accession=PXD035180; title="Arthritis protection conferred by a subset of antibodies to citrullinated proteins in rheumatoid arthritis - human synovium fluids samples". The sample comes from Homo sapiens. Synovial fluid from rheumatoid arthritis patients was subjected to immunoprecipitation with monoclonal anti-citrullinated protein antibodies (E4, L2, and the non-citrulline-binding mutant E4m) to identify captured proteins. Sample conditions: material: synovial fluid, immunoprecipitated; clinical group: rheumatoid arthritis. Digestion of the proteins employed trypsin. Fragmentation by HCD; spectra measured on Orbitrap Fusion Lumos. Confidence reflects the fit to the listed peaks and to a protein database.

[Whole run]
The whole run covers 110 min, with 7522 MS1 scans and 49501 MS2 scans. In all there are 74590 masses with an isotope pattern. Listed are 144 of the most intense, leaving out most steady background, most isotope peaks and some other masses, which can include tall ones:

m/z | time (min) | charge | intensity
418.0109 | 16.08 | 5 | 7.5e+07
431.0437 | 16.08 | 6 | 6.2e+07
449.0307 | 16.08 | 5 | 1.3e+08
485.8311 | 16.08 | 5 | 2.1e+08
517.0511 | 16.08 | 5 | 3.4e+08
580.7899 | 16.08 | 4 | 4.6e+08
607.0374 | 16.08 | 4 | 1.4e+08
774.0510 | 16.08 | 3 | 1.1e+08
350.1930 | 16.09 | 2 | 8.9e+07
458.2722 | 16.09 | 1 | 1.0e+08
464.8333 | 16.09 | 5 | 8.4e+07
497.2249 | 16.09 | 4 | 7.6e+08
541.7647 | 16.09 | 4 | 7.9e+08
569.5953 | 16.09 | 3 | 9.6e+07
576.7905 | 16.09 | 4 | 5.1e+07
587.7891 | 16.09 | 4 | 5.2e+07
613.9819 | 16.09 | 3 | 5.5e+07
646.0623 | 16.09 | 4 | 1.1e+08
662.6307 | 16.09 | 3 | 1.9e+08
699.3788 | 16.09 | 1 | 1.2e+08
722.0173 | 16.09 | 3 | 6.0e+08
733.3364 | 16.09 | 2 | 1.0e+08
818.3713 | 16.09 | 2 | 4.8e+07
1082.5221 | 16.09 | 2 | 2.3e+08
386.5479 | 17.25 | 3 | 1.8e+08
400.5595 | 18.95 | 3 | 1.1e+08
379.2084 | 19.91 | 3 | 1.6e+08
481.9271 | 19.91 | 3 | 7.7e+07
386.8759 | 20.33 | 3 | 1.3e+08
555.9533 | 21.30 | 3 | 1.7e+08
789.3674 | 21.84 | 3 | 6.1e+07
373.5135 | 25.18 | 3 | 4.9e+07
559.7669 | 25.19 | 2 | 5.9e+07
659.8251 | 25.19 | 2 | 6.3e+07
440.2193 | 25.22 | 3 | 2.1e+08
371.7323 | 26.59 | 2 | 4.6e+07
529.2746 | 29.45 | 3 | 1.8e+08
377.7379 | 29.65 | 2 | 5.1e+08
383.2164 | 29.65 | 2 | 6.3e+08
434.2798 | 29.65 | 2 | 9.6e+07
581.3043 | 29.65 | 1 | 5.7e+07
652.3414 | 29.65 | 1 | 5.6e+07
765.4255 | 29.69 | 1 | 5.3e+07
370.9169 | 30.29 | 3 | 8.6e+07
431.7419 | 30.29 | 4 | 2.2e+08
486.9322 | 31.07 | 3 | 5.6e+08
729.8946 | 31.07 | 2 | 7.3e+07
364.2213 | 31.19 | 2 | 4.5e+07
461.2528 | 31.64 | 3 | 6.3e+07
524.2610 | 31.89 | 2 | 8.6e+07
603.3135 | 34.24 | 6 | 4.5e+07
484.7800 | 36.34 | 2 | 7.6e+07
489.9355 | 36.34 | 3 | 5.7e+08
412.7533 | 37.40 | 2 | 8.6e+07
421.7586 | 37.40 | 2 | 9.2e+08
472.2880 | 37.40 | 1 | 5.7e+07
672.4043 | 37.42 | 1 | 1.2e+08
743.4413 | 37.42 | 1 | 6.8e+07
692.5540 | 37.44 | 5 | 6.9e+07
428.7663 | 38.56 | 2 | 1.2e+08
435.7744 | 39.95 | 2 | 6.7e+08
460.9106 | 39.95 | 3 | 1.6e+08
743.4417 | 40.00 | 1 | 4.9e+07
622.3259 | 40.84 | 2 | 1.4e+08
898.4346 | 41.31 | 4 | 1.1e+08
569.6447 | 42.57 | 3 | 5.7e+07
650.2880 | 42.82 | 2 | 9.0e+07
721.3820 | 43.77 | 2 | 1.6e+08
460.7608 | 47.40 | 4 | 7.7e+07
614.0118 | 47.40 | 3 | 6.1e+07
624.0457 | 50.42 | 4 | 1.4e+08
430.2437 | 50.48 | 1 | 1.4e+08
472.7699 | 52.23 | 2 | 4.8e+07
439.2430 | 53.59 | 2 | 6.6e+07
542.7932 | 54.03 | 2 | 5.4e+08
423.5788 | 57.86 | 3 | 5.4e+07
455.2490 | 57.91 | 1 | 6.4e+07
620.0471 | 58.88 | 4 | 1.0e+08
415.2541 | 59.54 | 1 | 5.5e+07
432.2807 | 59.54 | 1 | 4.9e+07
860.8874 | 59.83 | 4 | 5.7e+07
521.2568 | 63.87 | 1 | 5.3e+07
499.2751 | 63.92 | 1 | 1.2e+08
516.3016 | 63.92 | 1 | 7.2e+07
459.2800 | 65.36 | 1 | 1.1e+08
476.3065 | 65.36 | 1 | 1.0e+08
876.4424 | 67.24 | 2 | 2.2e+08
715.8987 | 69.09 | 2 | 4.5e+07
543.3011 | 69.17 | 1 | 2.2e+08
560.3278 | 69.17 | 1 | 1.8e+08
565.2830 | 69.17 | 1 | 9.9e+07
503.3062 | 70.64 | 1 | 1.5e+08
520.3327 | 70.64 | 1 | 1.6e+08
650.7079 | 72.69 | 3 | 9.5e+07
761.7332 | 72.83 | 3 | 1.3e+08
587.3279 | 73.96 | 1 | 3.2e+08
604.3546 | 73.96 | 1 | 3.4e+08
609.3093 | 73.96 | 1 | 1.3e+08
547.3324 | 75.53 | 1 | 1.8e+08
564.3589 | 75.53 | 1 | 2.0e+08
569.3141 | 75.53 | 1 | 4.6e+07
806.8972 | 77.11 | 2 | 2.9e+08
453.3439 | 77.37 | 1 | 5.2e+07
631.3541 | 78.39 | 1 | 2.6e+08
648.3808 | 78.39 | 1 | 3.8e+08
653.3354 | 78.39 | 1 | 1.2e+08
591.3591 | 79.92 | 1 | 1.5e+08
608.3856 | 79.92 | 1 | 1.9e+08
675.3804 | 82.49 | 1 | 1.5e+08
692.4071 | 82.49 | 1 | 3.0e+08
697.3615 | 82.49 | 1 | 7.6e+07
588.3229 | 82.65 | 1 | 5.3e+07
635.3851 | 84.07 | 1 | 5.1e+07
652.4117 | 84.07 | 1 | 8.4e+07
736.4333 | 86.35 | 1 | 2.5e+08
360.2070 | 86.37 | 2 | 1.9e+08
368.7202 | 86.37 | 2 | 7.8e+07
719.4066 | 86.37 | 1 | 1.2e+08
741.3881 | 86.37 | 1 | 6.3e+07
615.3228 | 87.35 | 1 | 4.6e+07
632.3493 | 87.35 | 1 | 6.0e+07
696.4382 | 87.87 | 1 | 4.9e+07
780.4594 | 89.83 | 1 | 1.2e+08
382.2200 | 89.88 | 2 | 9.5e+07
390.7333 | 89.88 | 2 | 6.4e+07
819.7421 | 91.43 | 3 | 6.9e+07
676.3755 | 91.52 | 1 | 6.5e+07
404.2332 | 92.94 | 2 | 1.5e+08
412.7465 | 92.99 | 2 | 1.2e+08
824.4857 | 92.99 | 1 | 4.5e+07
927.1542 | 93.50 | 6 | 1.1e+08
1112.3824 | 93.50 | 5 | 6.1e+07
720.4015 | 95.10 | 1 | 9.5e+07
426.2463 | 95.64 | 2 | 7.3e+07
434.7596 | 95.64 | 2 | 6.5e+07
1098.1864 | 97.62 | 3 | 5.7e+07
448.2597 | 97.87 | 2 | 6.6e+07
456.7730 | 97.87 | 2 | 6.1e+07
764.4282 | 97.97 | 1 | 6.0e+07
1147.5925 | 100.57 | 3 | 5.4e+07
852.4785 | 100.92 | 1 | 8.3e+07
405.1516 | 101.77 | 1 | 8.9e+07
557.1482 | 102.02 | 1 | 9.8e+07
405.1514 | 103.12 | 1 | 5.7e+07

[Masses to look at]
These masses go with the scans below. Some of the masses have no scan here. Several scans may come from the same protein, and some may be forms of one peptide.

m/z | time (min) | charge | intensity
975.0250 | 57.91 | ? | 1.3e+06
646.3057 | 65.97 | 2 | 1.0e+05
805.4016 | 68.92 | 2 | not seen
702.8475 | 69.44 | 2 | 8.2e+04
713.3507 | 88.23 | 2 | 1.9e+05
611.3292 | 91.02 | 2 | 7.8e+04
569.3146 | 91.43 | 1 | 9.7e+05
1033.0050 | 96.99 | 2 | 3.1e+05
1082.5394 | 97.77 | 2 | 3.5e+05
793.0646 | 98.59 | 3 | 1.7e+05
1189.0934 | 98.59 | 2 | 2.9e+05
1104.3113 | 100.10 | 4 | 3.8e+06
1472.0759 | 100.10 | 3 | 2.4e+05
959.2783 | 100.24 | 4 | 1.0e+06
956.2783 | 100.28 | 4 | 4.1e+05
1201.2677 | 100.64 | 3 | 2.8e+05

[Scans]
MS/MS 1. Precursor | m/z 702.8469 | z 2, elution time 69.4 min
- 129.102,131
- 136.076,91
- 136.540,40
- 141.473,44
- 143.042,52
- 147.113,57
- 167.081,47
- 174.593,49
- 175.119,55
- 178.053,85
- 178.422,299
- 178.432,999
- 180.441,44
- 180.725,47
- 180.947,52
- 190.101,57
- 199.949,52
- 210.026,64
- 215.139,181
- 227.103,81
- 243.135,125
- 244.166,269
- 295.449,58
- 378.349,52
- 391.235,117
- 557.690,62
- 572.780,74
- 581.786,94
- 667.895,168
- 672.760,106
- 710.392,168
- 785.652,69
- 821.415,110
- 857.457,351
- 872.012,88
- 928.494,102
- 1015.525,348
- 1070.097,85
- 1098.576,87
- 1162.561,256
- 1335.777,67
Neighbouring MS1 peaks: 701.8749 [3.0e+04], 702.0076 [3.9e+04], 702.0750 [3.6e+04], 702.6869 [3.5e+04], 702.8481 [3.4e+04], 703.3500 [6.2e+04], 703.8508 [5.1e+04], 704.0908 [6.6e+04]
Rank 1: IEM(+15.99)SAFGYVFPK
ID confidence: confident, 99%
From: Apolipoprotein B-100 (APOB, P04114)
Annotation:
y1 147.113
y2 244.166
y3 391.235
y6 710.392
y7 857.457
y8 928.494
y9 1015.525
y10 1162.561
y10++ 581.786
b2 243.135
y1-H2O 129.102
y10-H2O++ 572.780
a2 215.139
immonium Y 136.076

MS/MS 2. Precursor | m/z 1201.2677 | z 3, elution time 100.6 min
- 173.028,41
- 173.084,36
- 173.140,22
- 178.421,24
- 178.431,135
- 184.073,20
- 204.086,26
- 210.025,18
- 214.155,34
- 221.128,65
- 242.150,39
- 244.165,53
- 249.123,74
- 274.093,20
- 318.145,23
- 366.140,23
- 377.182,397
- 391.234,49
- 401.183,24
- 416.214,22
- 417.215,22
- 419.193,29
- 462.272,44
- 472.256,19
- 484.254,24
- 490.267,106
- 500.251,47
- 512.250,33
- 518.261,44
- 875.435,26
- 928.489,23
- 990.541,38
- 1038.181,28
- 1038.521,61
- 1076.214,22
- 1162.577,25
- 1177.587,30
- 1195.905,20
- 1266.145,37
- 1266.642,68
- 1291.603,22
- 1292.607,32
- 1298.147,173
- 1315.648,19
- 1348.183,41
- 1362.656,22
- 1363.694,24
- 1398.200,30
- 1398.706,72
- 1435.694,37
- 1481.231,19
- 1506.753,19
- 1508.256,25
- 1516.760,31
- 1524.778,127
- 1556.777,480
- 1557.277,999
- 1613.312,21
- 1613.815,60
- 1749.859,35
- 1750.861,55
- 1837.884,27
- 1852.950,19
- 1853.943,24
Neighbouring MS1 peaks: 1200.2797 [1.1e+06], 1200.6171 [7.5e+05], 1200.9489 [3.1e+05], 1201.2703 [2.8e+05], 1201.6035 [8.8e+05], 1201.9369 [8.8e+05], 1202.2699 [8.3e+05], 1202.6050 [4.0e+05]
Rank 1: TFQIPGYTVPVVNVEVSPFTIEM(+15.99)SAFGYVFPK and a sodium ion in place of a proton (+21.982 Da), position not fixed by the fragments
ID confidence: possible, 40%
From: Apolipoprotein B-100 (APOB, P04114), if the peptide is right
Annotation:
y2 244.165
y3 391.234
y8 928.489
y11 1291.603
y15 1749.859
y15++ 875.435
y23++ 1298.147
y25++ 1398.200
y27++ 1508.256
y28++ 1556.777
y29++ 1613.312
y31++ 1750.861
b2 249.123
b3 377.182
b4 490.267
b17 1852.950
y23-CH4SO++ 1266.145
y28-CH4SO++ 1524.778
b4-H2O 472.256
a2 221.128
a4 462.272
int(PGY) 318.145
int(PGYT) 419.193
int(PGYTV) 518.261
y23-CH4SO++ 13C 1266.642
y11 13C 1292.607
y25++ 13C 1398.706
y28++ 13C 1557.277
y29++ 13C 1613.815
b17 13C 1853.943

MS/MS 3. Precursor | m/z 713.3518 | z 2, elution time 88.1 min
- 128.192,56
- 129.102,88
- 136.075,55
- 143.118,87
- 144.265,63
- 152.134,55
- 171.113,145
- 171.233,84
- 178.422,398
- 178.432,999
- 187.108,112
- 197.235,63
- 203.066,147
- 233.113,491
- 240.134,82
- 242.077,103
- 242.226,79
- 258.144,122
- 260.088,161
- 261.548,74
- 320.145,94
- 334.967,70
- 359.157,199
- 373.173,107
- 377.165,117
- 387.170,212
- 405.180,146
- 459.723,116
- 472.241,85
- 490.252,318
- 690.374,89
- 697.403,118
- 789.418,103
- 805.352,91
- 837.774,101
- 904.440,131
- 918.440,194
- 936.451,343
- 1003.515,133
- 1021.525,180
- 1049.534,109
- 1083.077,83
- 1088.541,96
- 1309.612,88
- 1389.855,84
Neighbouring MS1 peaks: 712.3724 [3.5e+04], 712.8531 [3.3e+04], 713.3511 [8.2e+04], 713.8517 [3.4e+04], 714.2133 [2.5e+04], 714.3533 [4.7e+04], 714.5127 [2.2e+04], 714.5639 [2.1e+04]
Rank 1: AVSM(+15.99)PSFSILGSDV
ID confidence: confident, 99%
From: Apolipoprotein B-100 (APOB, P04114)
Annotation:
y2 233.113
y3 320.145
y4 377.165
y5 490.252
y7 690.374
y10 1021.525
b2 171.113
b3 258.144
b4 405.180
b9 936.451
b10 1049.534
y4-H2O 359.157
y5-H2O 472.241
y10-H2O 1003.515
b3-H2O 240.134
b4-H2O 387.170
b8-H2O 805.352
b9-H2O 918.440
b11-H2O 1088.541
a2 143.118
int(VS) 187.108
int(SD) 203.066
int(GSD-H2O) 242.077
int(GSD) 260.088
int(LGSD) 373.173

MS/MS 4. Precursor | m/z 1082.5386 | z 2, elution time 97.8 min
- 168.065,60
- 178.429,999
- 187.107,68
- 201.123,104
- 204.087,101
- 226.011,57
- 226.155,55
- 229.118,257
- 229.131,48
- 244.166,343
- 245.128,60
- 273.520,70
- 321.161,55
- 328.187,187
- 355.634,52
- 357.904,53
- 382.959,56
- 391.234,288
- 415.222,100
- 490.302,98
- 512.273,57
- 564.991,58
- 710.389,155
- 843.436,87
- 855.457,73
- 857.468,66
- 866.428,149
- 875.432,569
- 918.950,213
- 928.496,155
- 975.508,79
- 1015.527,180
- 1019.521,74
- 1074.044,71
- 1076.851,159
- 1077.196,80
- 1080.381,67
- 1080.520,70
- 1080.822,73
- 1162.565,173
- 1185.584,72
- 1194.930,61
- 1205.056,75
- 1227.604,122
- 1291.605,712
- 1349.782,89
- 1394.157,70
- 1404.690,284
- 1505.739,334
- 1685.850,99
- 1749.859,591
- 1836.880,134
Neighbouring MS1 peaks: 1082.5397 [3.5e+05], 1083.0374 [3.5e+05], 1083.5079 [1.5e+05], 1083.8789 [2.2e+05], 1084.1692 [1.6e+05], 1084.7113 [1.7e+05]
Relative to scan 1, this peptide measures about 759.38 Da heavier. Recurring here: that scan's y2, y3, y6, y8, y9 and y10.
Rank 1: VEVSPFTIEM(+15.99)SAFGYVFPK
ID confidence: confident, 99%
From: Apolipoprotein B-100 (APOB, P04114)
Annotation:
y2 244.166
y3 391.234
y4 490.302
y6 710.389
y8 928.496
y9 1015.527
y10 1162.565
y11 1291.605
y12 1404.690
y13 1505.739
y15 1749.859
y15++ 875.432
y16 1836.880
y16++ 918.950
b2 229.118
b3 328.187
b4 415.222
b5 512.273
y2-H2O 226.155
y11-CH4SO 1227.604
y15-CH4SO++ 843.436
y15-H2O++ 866.428
b8-H2O 855.457
a2 201.123
int(VS) 187.107
int(PF) 245.128

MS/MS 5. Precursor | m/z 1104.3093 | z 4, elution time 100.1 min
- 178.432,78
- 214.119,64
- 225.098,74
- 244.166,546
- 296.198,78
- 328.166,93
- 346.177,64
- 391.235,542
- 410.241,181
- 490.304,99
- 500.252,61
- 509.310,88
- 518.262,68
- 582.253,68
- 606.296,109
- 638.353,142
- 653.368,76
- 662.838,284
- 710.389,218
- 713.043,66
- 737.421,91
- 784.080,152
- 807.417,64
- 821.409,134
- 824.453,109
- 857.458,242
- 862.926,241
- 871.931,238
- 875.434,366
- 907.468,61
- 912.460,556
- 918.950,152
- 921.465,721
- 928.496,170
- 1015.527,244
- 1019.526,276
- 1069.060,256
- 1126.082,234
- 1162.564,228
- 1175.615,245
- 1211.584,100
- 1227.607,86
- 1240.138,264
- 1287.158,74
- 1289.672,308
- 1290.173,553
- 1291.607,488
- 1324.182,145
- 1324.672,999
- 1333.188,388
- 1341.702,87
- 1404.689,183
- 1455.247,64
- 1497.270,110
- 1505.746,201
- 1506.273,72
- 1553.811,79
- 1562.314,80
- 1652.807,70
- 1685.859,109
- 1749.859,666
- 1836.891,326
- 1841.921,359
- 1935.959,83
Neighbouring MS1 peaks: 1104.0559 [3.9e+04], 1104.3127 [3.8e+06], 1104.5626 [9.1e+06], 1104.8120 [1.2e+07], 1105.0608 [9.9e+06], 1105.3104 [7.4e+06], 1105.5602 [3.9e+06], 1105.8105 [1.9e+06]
Compared with scan 4, the neutral mass is about 2250.15 Da heavier. Shared peaks include that scan's y10, y11, y12, y13, y15, y15++, y16 and y16++.
Rank 1: SHDELPRTFQIPGYTVPVVNVEVSPFTIEM(+15.99)SAFGYVFPK
ID confidence: confident, 99%
From: Apolipoprotein B-100 (APOB, P04114)
Annotation:
y2 244.166
y3 391.235
y4 490.304
y5 653.368
y6 710.389
y7 857.458
y8 928.496
y9 1015.527
y10 1162.564
y11 1291.607
y12 1404.689
y13 1505.746
y14 1652.807
y15 1749.859
y15++ 875.434
y16 1836.891
y16++ 918.950
y17 1935.959
y23++ 1287.158
y27++ 1497.270
b2 225.098
b5 582.253
b10 1211.584
b10++ 606.296
b11 1324.672
b11++ 662.838
b14++ 821.409
b15++ 871.931
b16 1841.921
b16++ 921.465
b18++ 1019.526
b19++ 1069.060
b19+++ 713.043
b20++ 1126.082
b21++ 1175.615
b21+++ 784.080
b22++ 1240.138
b23++ 1289.672
b24++ 1333.188
b26++ 1455.247
b28++ 1562.314
y11-CH4SO 1227.607
y15-CH4SO 1685.859
b15-H2O++ 862.926
b16-H2O++ 912.460
b24-H2O++ 1324.182
b28-NH3++ 1553.811
int(VN) 214.119
int(VPV) 296.198
int(PFT-H2O) 328.166
int(PFT) 346.177
int(PVVN) 410.241
int(PVVNV) 509.310
int(PGYTV) 518.262
int(PVVNVE) 638.353
b23++ 13C 1290.173

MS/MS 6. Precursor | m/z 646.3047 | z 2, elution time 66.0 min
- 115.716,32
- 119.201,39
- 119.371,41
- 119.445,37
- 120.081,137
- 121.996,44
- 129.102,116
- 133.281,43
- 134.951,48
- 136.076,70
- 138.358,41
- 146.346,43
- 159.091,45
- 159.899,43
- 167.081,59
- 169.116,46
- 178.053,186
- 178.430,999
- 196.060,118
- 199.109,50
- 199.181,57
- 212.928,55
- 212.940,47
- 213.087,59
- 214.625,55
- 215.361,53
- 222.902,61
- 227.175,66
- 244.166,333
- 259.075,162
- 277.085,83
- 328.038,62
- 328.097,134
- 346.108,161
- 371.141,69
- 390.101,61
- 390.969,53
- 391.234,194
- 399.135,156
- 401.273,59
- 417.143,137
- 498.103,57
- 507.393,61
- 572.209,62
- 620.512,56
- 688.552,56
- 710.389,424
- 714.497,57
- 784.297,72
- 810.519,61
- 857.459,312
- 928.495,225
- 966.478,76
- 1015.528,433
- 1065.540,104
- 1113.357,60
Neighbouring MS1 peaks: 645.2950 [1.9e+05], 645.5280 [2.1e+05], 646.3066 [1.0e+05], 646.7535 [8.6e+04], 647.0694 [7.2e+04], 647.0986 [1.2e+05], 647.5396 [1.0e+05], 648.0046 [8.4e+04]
Against scan 1, the neutral mass is about 113.08 Da lighter. Recurring here: that scan's y2, y3, y6, y7, y8 and y9.
Rank 1: EM(+15.99)SAFGYVFPK
ID confidence: confident, 99%
From: Apolipoprotein B-100 (APOB, P04114)
Annotation:
y2 244.166
y3 391.234
y6 710.389
y7 857.459
y8 928.495
y9 1015.528
b2 277.085
y1-H2O 129.102
b2-CH4SO 213.087
b2-H2O 259.075
b3-H2O 346.108
b4-H2O 417.143
b7-H2O 784.297
immonium F 120.081
immonium Y 136.076

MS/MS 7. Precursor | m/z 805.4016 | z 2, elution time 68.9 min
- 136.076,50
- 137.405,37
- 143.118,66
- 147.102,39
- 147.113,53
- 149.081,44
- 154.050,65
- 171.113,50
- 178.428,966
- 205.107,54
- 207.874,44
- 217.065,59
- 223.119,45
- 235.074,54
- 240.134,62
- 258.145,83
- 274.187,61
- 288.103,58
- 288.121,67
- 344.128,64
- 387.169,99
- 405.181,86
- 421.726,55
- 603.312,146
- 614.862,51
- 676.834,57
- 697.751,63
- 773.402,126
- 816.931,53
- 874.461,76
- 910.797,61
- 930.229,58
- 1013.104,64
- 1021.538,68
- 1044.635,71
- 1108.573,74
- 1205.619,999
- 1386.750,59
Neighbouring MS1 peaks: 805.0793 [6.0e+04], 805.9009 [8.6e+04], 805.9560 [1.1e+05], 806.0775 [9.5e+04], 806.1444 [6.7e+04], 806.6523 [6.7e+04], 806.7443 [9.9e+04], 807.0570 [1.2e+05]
Rank 1: AVSM(+15.99)PSFS(+27.99)ILGSDVR
ID confidence: possible, 45%
Competing matches: AVSM(+15.99)PSFSILGS(+27.99)DVR, possible, 40%
Too few site-determining ions to place the modification firmly.
From: Apolipoprotein B-100 (APOB, P04114)
Annotation, taking the likeliest candidate:
y2 274.187
y8 874.461
y9 1021.538
y10 1108.573
y11 1205.619
y11++ 603.312
y12++ 676.834
b2 171.113
b3 258.145
b4 405.181
b3-H2O 240.134
b4-H2O 387.169
a2 143.118
precursor-CH4SO++ 773.402
int(SM(+15.99)-H2O) 217.065
int(SM(+15.99)) 235.074

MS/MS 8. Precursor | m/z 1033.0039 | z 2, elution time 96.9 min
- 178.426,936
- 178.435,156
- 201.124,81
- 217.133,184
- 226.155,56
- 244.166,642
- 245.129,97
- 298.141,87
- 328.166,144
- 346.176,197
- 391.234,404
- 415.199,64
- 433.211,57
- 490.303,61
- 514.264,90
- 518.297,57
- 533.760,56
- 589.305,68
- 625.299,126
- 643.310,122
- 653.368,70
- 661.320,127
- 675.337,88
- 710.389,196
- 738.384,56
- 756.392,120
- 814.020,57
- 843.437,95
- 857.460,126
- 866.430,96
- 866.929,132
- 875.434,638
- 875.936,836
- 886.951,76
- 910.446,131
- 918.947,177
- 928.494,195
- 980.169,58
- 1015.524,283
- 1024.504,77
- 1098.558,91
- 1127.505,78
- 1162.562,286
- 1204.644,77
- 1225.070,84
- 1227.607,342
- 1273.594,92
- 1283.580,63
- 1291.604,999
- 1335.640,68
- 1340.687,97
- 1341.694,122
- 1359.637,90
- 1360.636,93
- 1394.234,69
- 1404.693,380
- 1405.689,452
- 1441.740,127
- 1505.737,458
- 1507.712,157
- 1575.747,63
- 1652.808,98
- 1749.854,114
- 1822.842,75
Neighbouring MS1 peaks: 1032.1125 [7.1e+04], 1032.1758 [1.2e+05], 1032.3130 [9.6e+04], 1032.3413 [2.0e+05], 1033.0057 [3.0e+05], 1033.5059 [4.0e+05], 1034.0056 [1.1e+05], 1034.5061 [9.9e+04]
Against scan 4, the neutral mass is about 99.07 Da lighter. Recurring here: scan 4's y9, y10, y11, y12, y13, y15, y15++ and y16++.
Rank 1: EVSPFTIEM(+15.99)SAFGYVFPK
ID confidence: confident, 99%
From: Apolipoprotein B-100 (APOB, P04114)
Annotation:
y2 244.166
y3 391.234
y4 490.303
y5 653.368
y6 710.389
y7 857.460
y8 928.494
y9 1015.524
y10 1162.562
y11 1291.604
y12 1404.693
y13 1505.737
y14 1652.808
y15 1749.854
y15++ 875.434
y16++ 918.947
b6 661.320
y2-H2O 226.155
y10-CH4SO 1098.558
y11-CH4SO 1227.607
y11-H2O 1273.594
y12-CH4SO 1340.687
y13-CH4SO 1441.740
y15-CH4SO++ 843.437
y15-H2O++ 866.430
y15-NH3++ 866.929
y16-CH4SO++ 886.951
b3-H2O 298.141
b6-H2O 643.310
b7-H2O 756.392
a2 201.124
int(PF-CO) 217.133
int(PF) 245.129
int(PFT-H2O) 328.166
int(PFT) 346.176
int(SPFT) 433.211
y15++ 13C 875.936
y12-CH4SO 13C 1341.694
y12 13C 1405.689

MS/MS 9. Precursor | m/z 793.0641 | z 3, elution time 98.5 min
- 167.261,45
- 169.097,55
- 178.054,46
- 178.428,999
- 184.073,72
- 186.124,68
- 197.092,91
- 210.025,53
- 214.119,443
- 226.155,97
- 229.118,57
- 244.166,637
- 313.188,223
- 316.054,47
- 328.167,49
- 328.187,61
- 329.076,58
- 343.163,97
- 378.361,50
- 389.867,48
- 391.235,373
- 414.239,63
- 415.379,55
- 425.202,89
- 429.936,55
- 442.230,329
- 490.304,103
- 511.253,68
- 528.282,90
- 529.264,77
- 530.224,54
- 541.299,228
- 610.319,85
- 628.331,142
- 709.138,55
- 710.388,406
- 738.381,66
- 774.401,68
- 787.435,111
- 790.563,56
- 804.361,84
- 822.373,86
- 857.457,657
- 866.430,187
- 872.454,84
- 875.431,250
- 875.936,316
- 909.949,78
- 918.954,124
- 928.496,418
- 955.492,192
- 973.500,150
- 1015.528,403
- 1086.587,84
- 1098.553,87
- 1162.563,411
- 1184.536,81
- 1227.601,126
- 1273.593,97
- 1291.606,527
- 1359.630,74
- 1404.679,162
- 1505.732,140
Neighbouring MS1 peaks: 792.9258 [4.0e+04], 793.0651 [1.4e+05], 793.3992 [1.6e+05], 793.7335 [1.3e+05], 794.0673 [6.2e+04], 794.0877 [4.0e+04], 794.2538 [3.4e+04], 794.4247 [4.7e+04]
Relative to scan 4, the neutral mass is about 213.11 Da heavier. The peaks in common include scan 4's y8, y9, y10, y11, y12, y13, y15++ and y16++. Shifted by that mass: scan 4's b2 to 442.230 (b4 here), b3 to 541.299 (b5 here), b4 to 628.331 (b6 here).
Rank 1: VNVEVSPFTIEM(+15.99)SAFGYVFPK
ID confidence: confident, 99%
From: Apolipoprotein B-100 (APOB, P04114)
Annotation:
y2 244.166
y3 391.235
y4 490.304
y6 710.388
y7 857.457
y8 928.496
y9 1015.528
y10 1162.563
y11 1291.606
y12 1404.679
y13 1505.732
y15++ 875.431
y16++ 918.954
b2 214.119
b3 313.188
b4 442.230
b5 541.299
b6 628.331
b8 872.454
b9 973.500
b10 1086.587
y2-H2O 226.155
y11-CH4SO 1227.601
y11-H2O 1273.593
y15-H2O++ 866.430
y16-H2O++ 909.949
b2-NH3 197.092
b4-NH3 425.202
b6-H2O 610.319
b9-H2O 955.492
a2 186.124
a4 414.239
int(VE) 229.118
int(VEV) 328.187
int(NVE) 343.163
y15++ 13C 875.936

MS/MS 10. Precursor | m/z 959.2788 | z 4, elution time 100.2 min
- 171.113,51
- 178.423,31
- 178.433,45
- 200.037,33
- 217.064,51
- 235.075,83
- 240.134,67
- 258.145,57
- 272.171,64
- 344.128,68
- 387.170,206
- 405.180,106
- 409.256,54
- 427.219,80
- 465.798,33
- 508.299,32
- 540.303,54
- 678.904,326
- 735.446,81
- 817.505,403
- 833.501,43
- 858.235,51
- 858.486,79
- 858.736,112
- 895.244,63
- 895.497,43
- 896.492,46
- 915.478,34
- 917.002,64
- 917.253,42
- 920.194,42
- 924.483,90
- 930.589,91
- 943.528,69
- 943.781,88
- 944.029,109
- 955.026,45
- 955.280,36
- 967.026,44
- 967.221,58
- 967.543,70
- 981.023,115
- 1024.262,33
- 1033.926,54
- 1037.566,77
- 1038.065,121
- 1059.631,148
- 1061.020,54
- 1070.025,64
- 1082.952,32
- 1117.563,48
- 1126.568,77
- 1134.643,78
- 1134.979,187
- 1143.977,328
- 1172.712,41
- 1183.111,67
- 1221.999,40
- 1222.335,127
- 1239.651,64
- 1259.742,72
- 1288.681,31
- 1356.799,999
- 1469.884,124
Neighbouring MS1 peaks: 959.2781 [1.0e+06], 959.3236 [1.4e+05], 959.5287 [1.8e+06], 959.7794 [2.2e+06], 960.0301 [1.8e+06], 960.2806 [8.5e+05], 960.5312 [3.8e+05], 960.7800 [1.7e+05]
Rank 1: AVSM(+15.99)PS(+27.99)FSILGSDVRVPSYTLILPSLELPVLHVPR
ID confidence: unlikely, 10%
Competing matches: AVSM(+15.99)PSFSILGSDVRVPS(+27.99)YTLILPSLELPVLHVPR, unlikely, 10%; AVSM(+15.99)PSFS(+27.99)ILGSDVRVPSYTLILPSLELPVLHVPR, unlikely, 10%; AVSM(+15.99)PSFSILGS(+27.99)DVRVPSYTLILPSLELPVLHVPR, unlikely, 10%
Too few site-determining ions to place the modification firmly.
From: Apolipoprotein B-100 (APOB, P04114), if the peptide is right
Annotation, taking the likeliest candidate:
y2 272.171
y4 508.299
y7 817.505
y7++ 409.256
y8 930.589
y8++ 465.798
y9 1059.631
y10 1172.712
y11 1259.742
y12 1356.799
y12++ 678.904
y13 1469.884
y13++ 735.446
y22+++ 833.501
y28+++ 1024.262
y31+++ 1143.977
y33+++ 1221.999
b2 171.113
b3 258.145
b4 405.180
b20++ 1070.025
b21++ 1126.568
b22++ 1183.111
b23++ 1239.651
b3-H2O 240.134
b4-H2O 387.170
b20-H2O++ 1061.020
b21-H2O++ 1117.563
precursor-NH3++++ 955.026
int(SM(+15.99)-H2O) 217.064
int(SM(+15.99)) 235.075
int(PSLE) 427.219
int(PSLEL) 540.303
precursor-NH3++++ 13C 955.280
y33+++ 13C 1222.335

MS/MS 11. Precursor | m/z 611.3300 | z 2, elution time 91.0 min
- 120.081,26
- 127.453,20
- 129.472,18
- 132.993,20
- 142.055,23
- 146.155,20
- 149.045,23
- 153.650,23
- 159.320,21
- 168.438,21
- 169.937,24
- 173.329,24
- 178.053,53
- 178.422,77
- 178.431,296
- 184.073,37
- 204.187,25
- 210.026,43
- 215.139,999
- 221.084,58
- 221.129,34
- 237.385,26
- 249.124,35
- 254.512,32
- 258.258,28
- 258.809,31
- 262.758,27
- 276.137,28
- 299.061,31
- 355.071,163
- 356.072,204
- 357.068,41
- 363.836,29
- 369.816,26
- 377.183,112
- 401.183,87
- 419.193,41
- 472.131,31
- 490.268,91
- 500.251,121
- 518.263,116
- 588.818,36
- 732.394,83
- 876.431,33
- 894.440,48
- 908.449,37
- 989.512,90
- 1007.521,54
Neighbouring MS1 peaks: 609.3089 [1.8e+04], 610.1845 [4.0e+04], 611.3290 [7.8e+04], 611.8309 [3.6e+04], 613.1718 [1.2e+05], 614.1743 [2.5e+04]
Rank 1: TFQIPGYTVPV
ID confidence: confident, 99%
From: Apolipoprotein B-100 (APOB, P04114)
Annotation:
y2 215.139
y7 732.394
b2 249.124
b3 377.183
b4 490.268
b8 908.449
b9 1007.521
b9-H2O 989.512
a2 221.129
int(FQ) 276.137
int(PGYT) 419.193
int(PGYTV) 518.263
immonium F 120.081

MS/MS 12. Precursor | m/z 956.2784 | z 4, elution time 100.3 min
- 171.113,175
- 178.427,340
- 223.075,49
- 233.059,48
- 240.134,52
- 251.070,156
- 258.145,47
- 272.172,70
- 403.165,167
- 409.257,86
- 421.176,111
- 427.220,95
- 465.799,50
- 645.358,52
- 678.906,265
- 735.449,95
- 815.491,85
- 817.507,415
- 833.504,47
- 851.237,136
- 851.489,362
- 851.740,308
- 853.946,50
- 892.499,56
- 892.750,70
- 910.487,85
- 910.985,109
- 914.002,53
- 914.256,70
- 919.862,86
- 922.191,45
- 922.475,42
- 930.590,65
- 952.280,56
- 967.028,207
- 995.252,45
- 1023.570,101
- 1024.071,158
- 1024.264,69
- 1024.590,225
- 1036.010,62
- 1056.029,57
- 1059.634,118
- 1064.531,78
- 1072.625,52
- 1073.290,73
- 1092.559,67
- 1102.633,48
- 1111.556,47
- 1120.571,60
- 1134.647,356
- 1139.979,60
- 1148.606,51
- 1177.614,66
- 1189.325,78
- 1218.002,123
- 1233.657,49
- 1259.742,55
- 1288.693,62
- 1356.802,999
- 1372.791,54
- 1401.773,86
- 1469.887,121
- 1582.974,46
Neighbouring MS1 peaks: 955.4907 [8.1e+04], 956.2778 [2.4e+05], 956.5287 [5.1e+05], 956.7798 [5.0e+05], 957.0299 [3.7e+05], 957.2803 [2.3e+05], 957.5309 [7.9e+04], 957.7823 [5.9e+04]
Rank 1: AVSM(+31.99)PSFSILGSDVRVPSYTLILPSLELPVLHVPR
ID confidence: probable, 90%
From: Apolipoprotein B-100 (APOB, P04114)
Annotation:
y2 272.172
y7 817.507
y7++ 409.257
y8 930.590
y8++ 465.799
y9 1059.634
y11 1259.742
y12 1356.802
y12++ 678.906
y13 1469.887
y13++ 735.449
y14 1582.974
y19++ 1072.625
y22+++ 833.504
y25+++ 919.862
y27+++ 995.252
y28+++ 1024.264
y29+++ 1073.290
y31+++ 1134.647
y33+++ 1218.002
b2 171.113
b3 258.145
b4 421.176
b21++ 1120.571
b23++ 1233.657
b3-H2O 240.134
b4-H2O 403.165
b21-H2O++ 1111.556
int(SM(+31.99)-CO) 223.075
int(SM(+31.99)-H2O) 233.059
int(SM(+31.99)) 251.070
int(PSLE) 427.220
int(PSFSIL) 645.358
y28+++ 13C 1024.590

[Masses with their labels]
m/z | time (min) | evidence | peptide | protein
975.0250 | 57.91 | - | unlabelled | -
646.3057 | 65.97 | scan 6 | EM(+15.99)SAFGYVFPK | APOB
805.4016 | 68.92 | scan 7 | AVSM(+15.99)PSFS(+27.99)ILGSDVR (site uncertain) | APOB
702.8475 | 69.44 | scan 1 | IEM(+15.99)SAFGYVFPK | APOB
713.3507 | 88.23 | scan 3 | AVSM(+15.99)PSFSILGSDV | APOB
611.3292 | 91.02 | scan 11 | TFQIPGYTVPV | APOB
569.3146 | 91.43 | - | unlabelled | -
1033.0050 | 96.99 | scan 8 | EVSPFTIEM(+15.99)SAFGYVFPK | APOB
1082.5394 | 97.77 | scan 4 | VEVSPFTIEM(+15.99)SAFGYVFPK | APOB
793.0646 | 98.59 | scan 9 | VNVEVSPFTIEM(+15.99)SAFGYVFPK | APOB
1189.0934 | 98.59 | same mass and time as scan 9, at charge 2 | VNVEVSPFTIEM(+15.99)SAFGYVFPK | APOB
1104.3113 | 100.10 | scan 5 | SHDELPRTFQIPGYTVPVVNVEVSPFTIEM(+15.99)SAFGYVFPK | APOB
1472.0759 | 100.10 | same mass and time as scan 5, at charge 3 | SHDELPRTFQIPGYTVPVVNVEVSPFTIEM(+15.99)SAFGYVFPK | APOB
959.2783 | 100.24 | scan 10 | AVSM(+15.99)PS(+27.99)FSILGSDVRVPSYTLILPSLELPVLHVPR (only a guess) | APOB, if the peptide is right
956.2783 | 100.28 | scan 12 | AVSM(+31.99)PSFSILGSDVRVPSYTLILPSLELPVLHVPR | APOB
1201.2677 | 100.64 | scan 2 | TFQIPGYTVPVVNVEVSPFTIEM(+15.99)SAFGYVFPK, carrying a sodium ion in place of a proton (+21.982 Da) at an undetermined site (only a guess) | APOB, if the peptide is right

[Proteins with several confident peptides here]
- Scans 1, 3, 4, 5, 6, 7, 8, 9, 11 and 12: 10 peptides of Apolipoprotein B-100 (APOB, P04114). These scans cover residues 3238-3311 of its 4563 residues. Scans 2 and 10 may belong here too.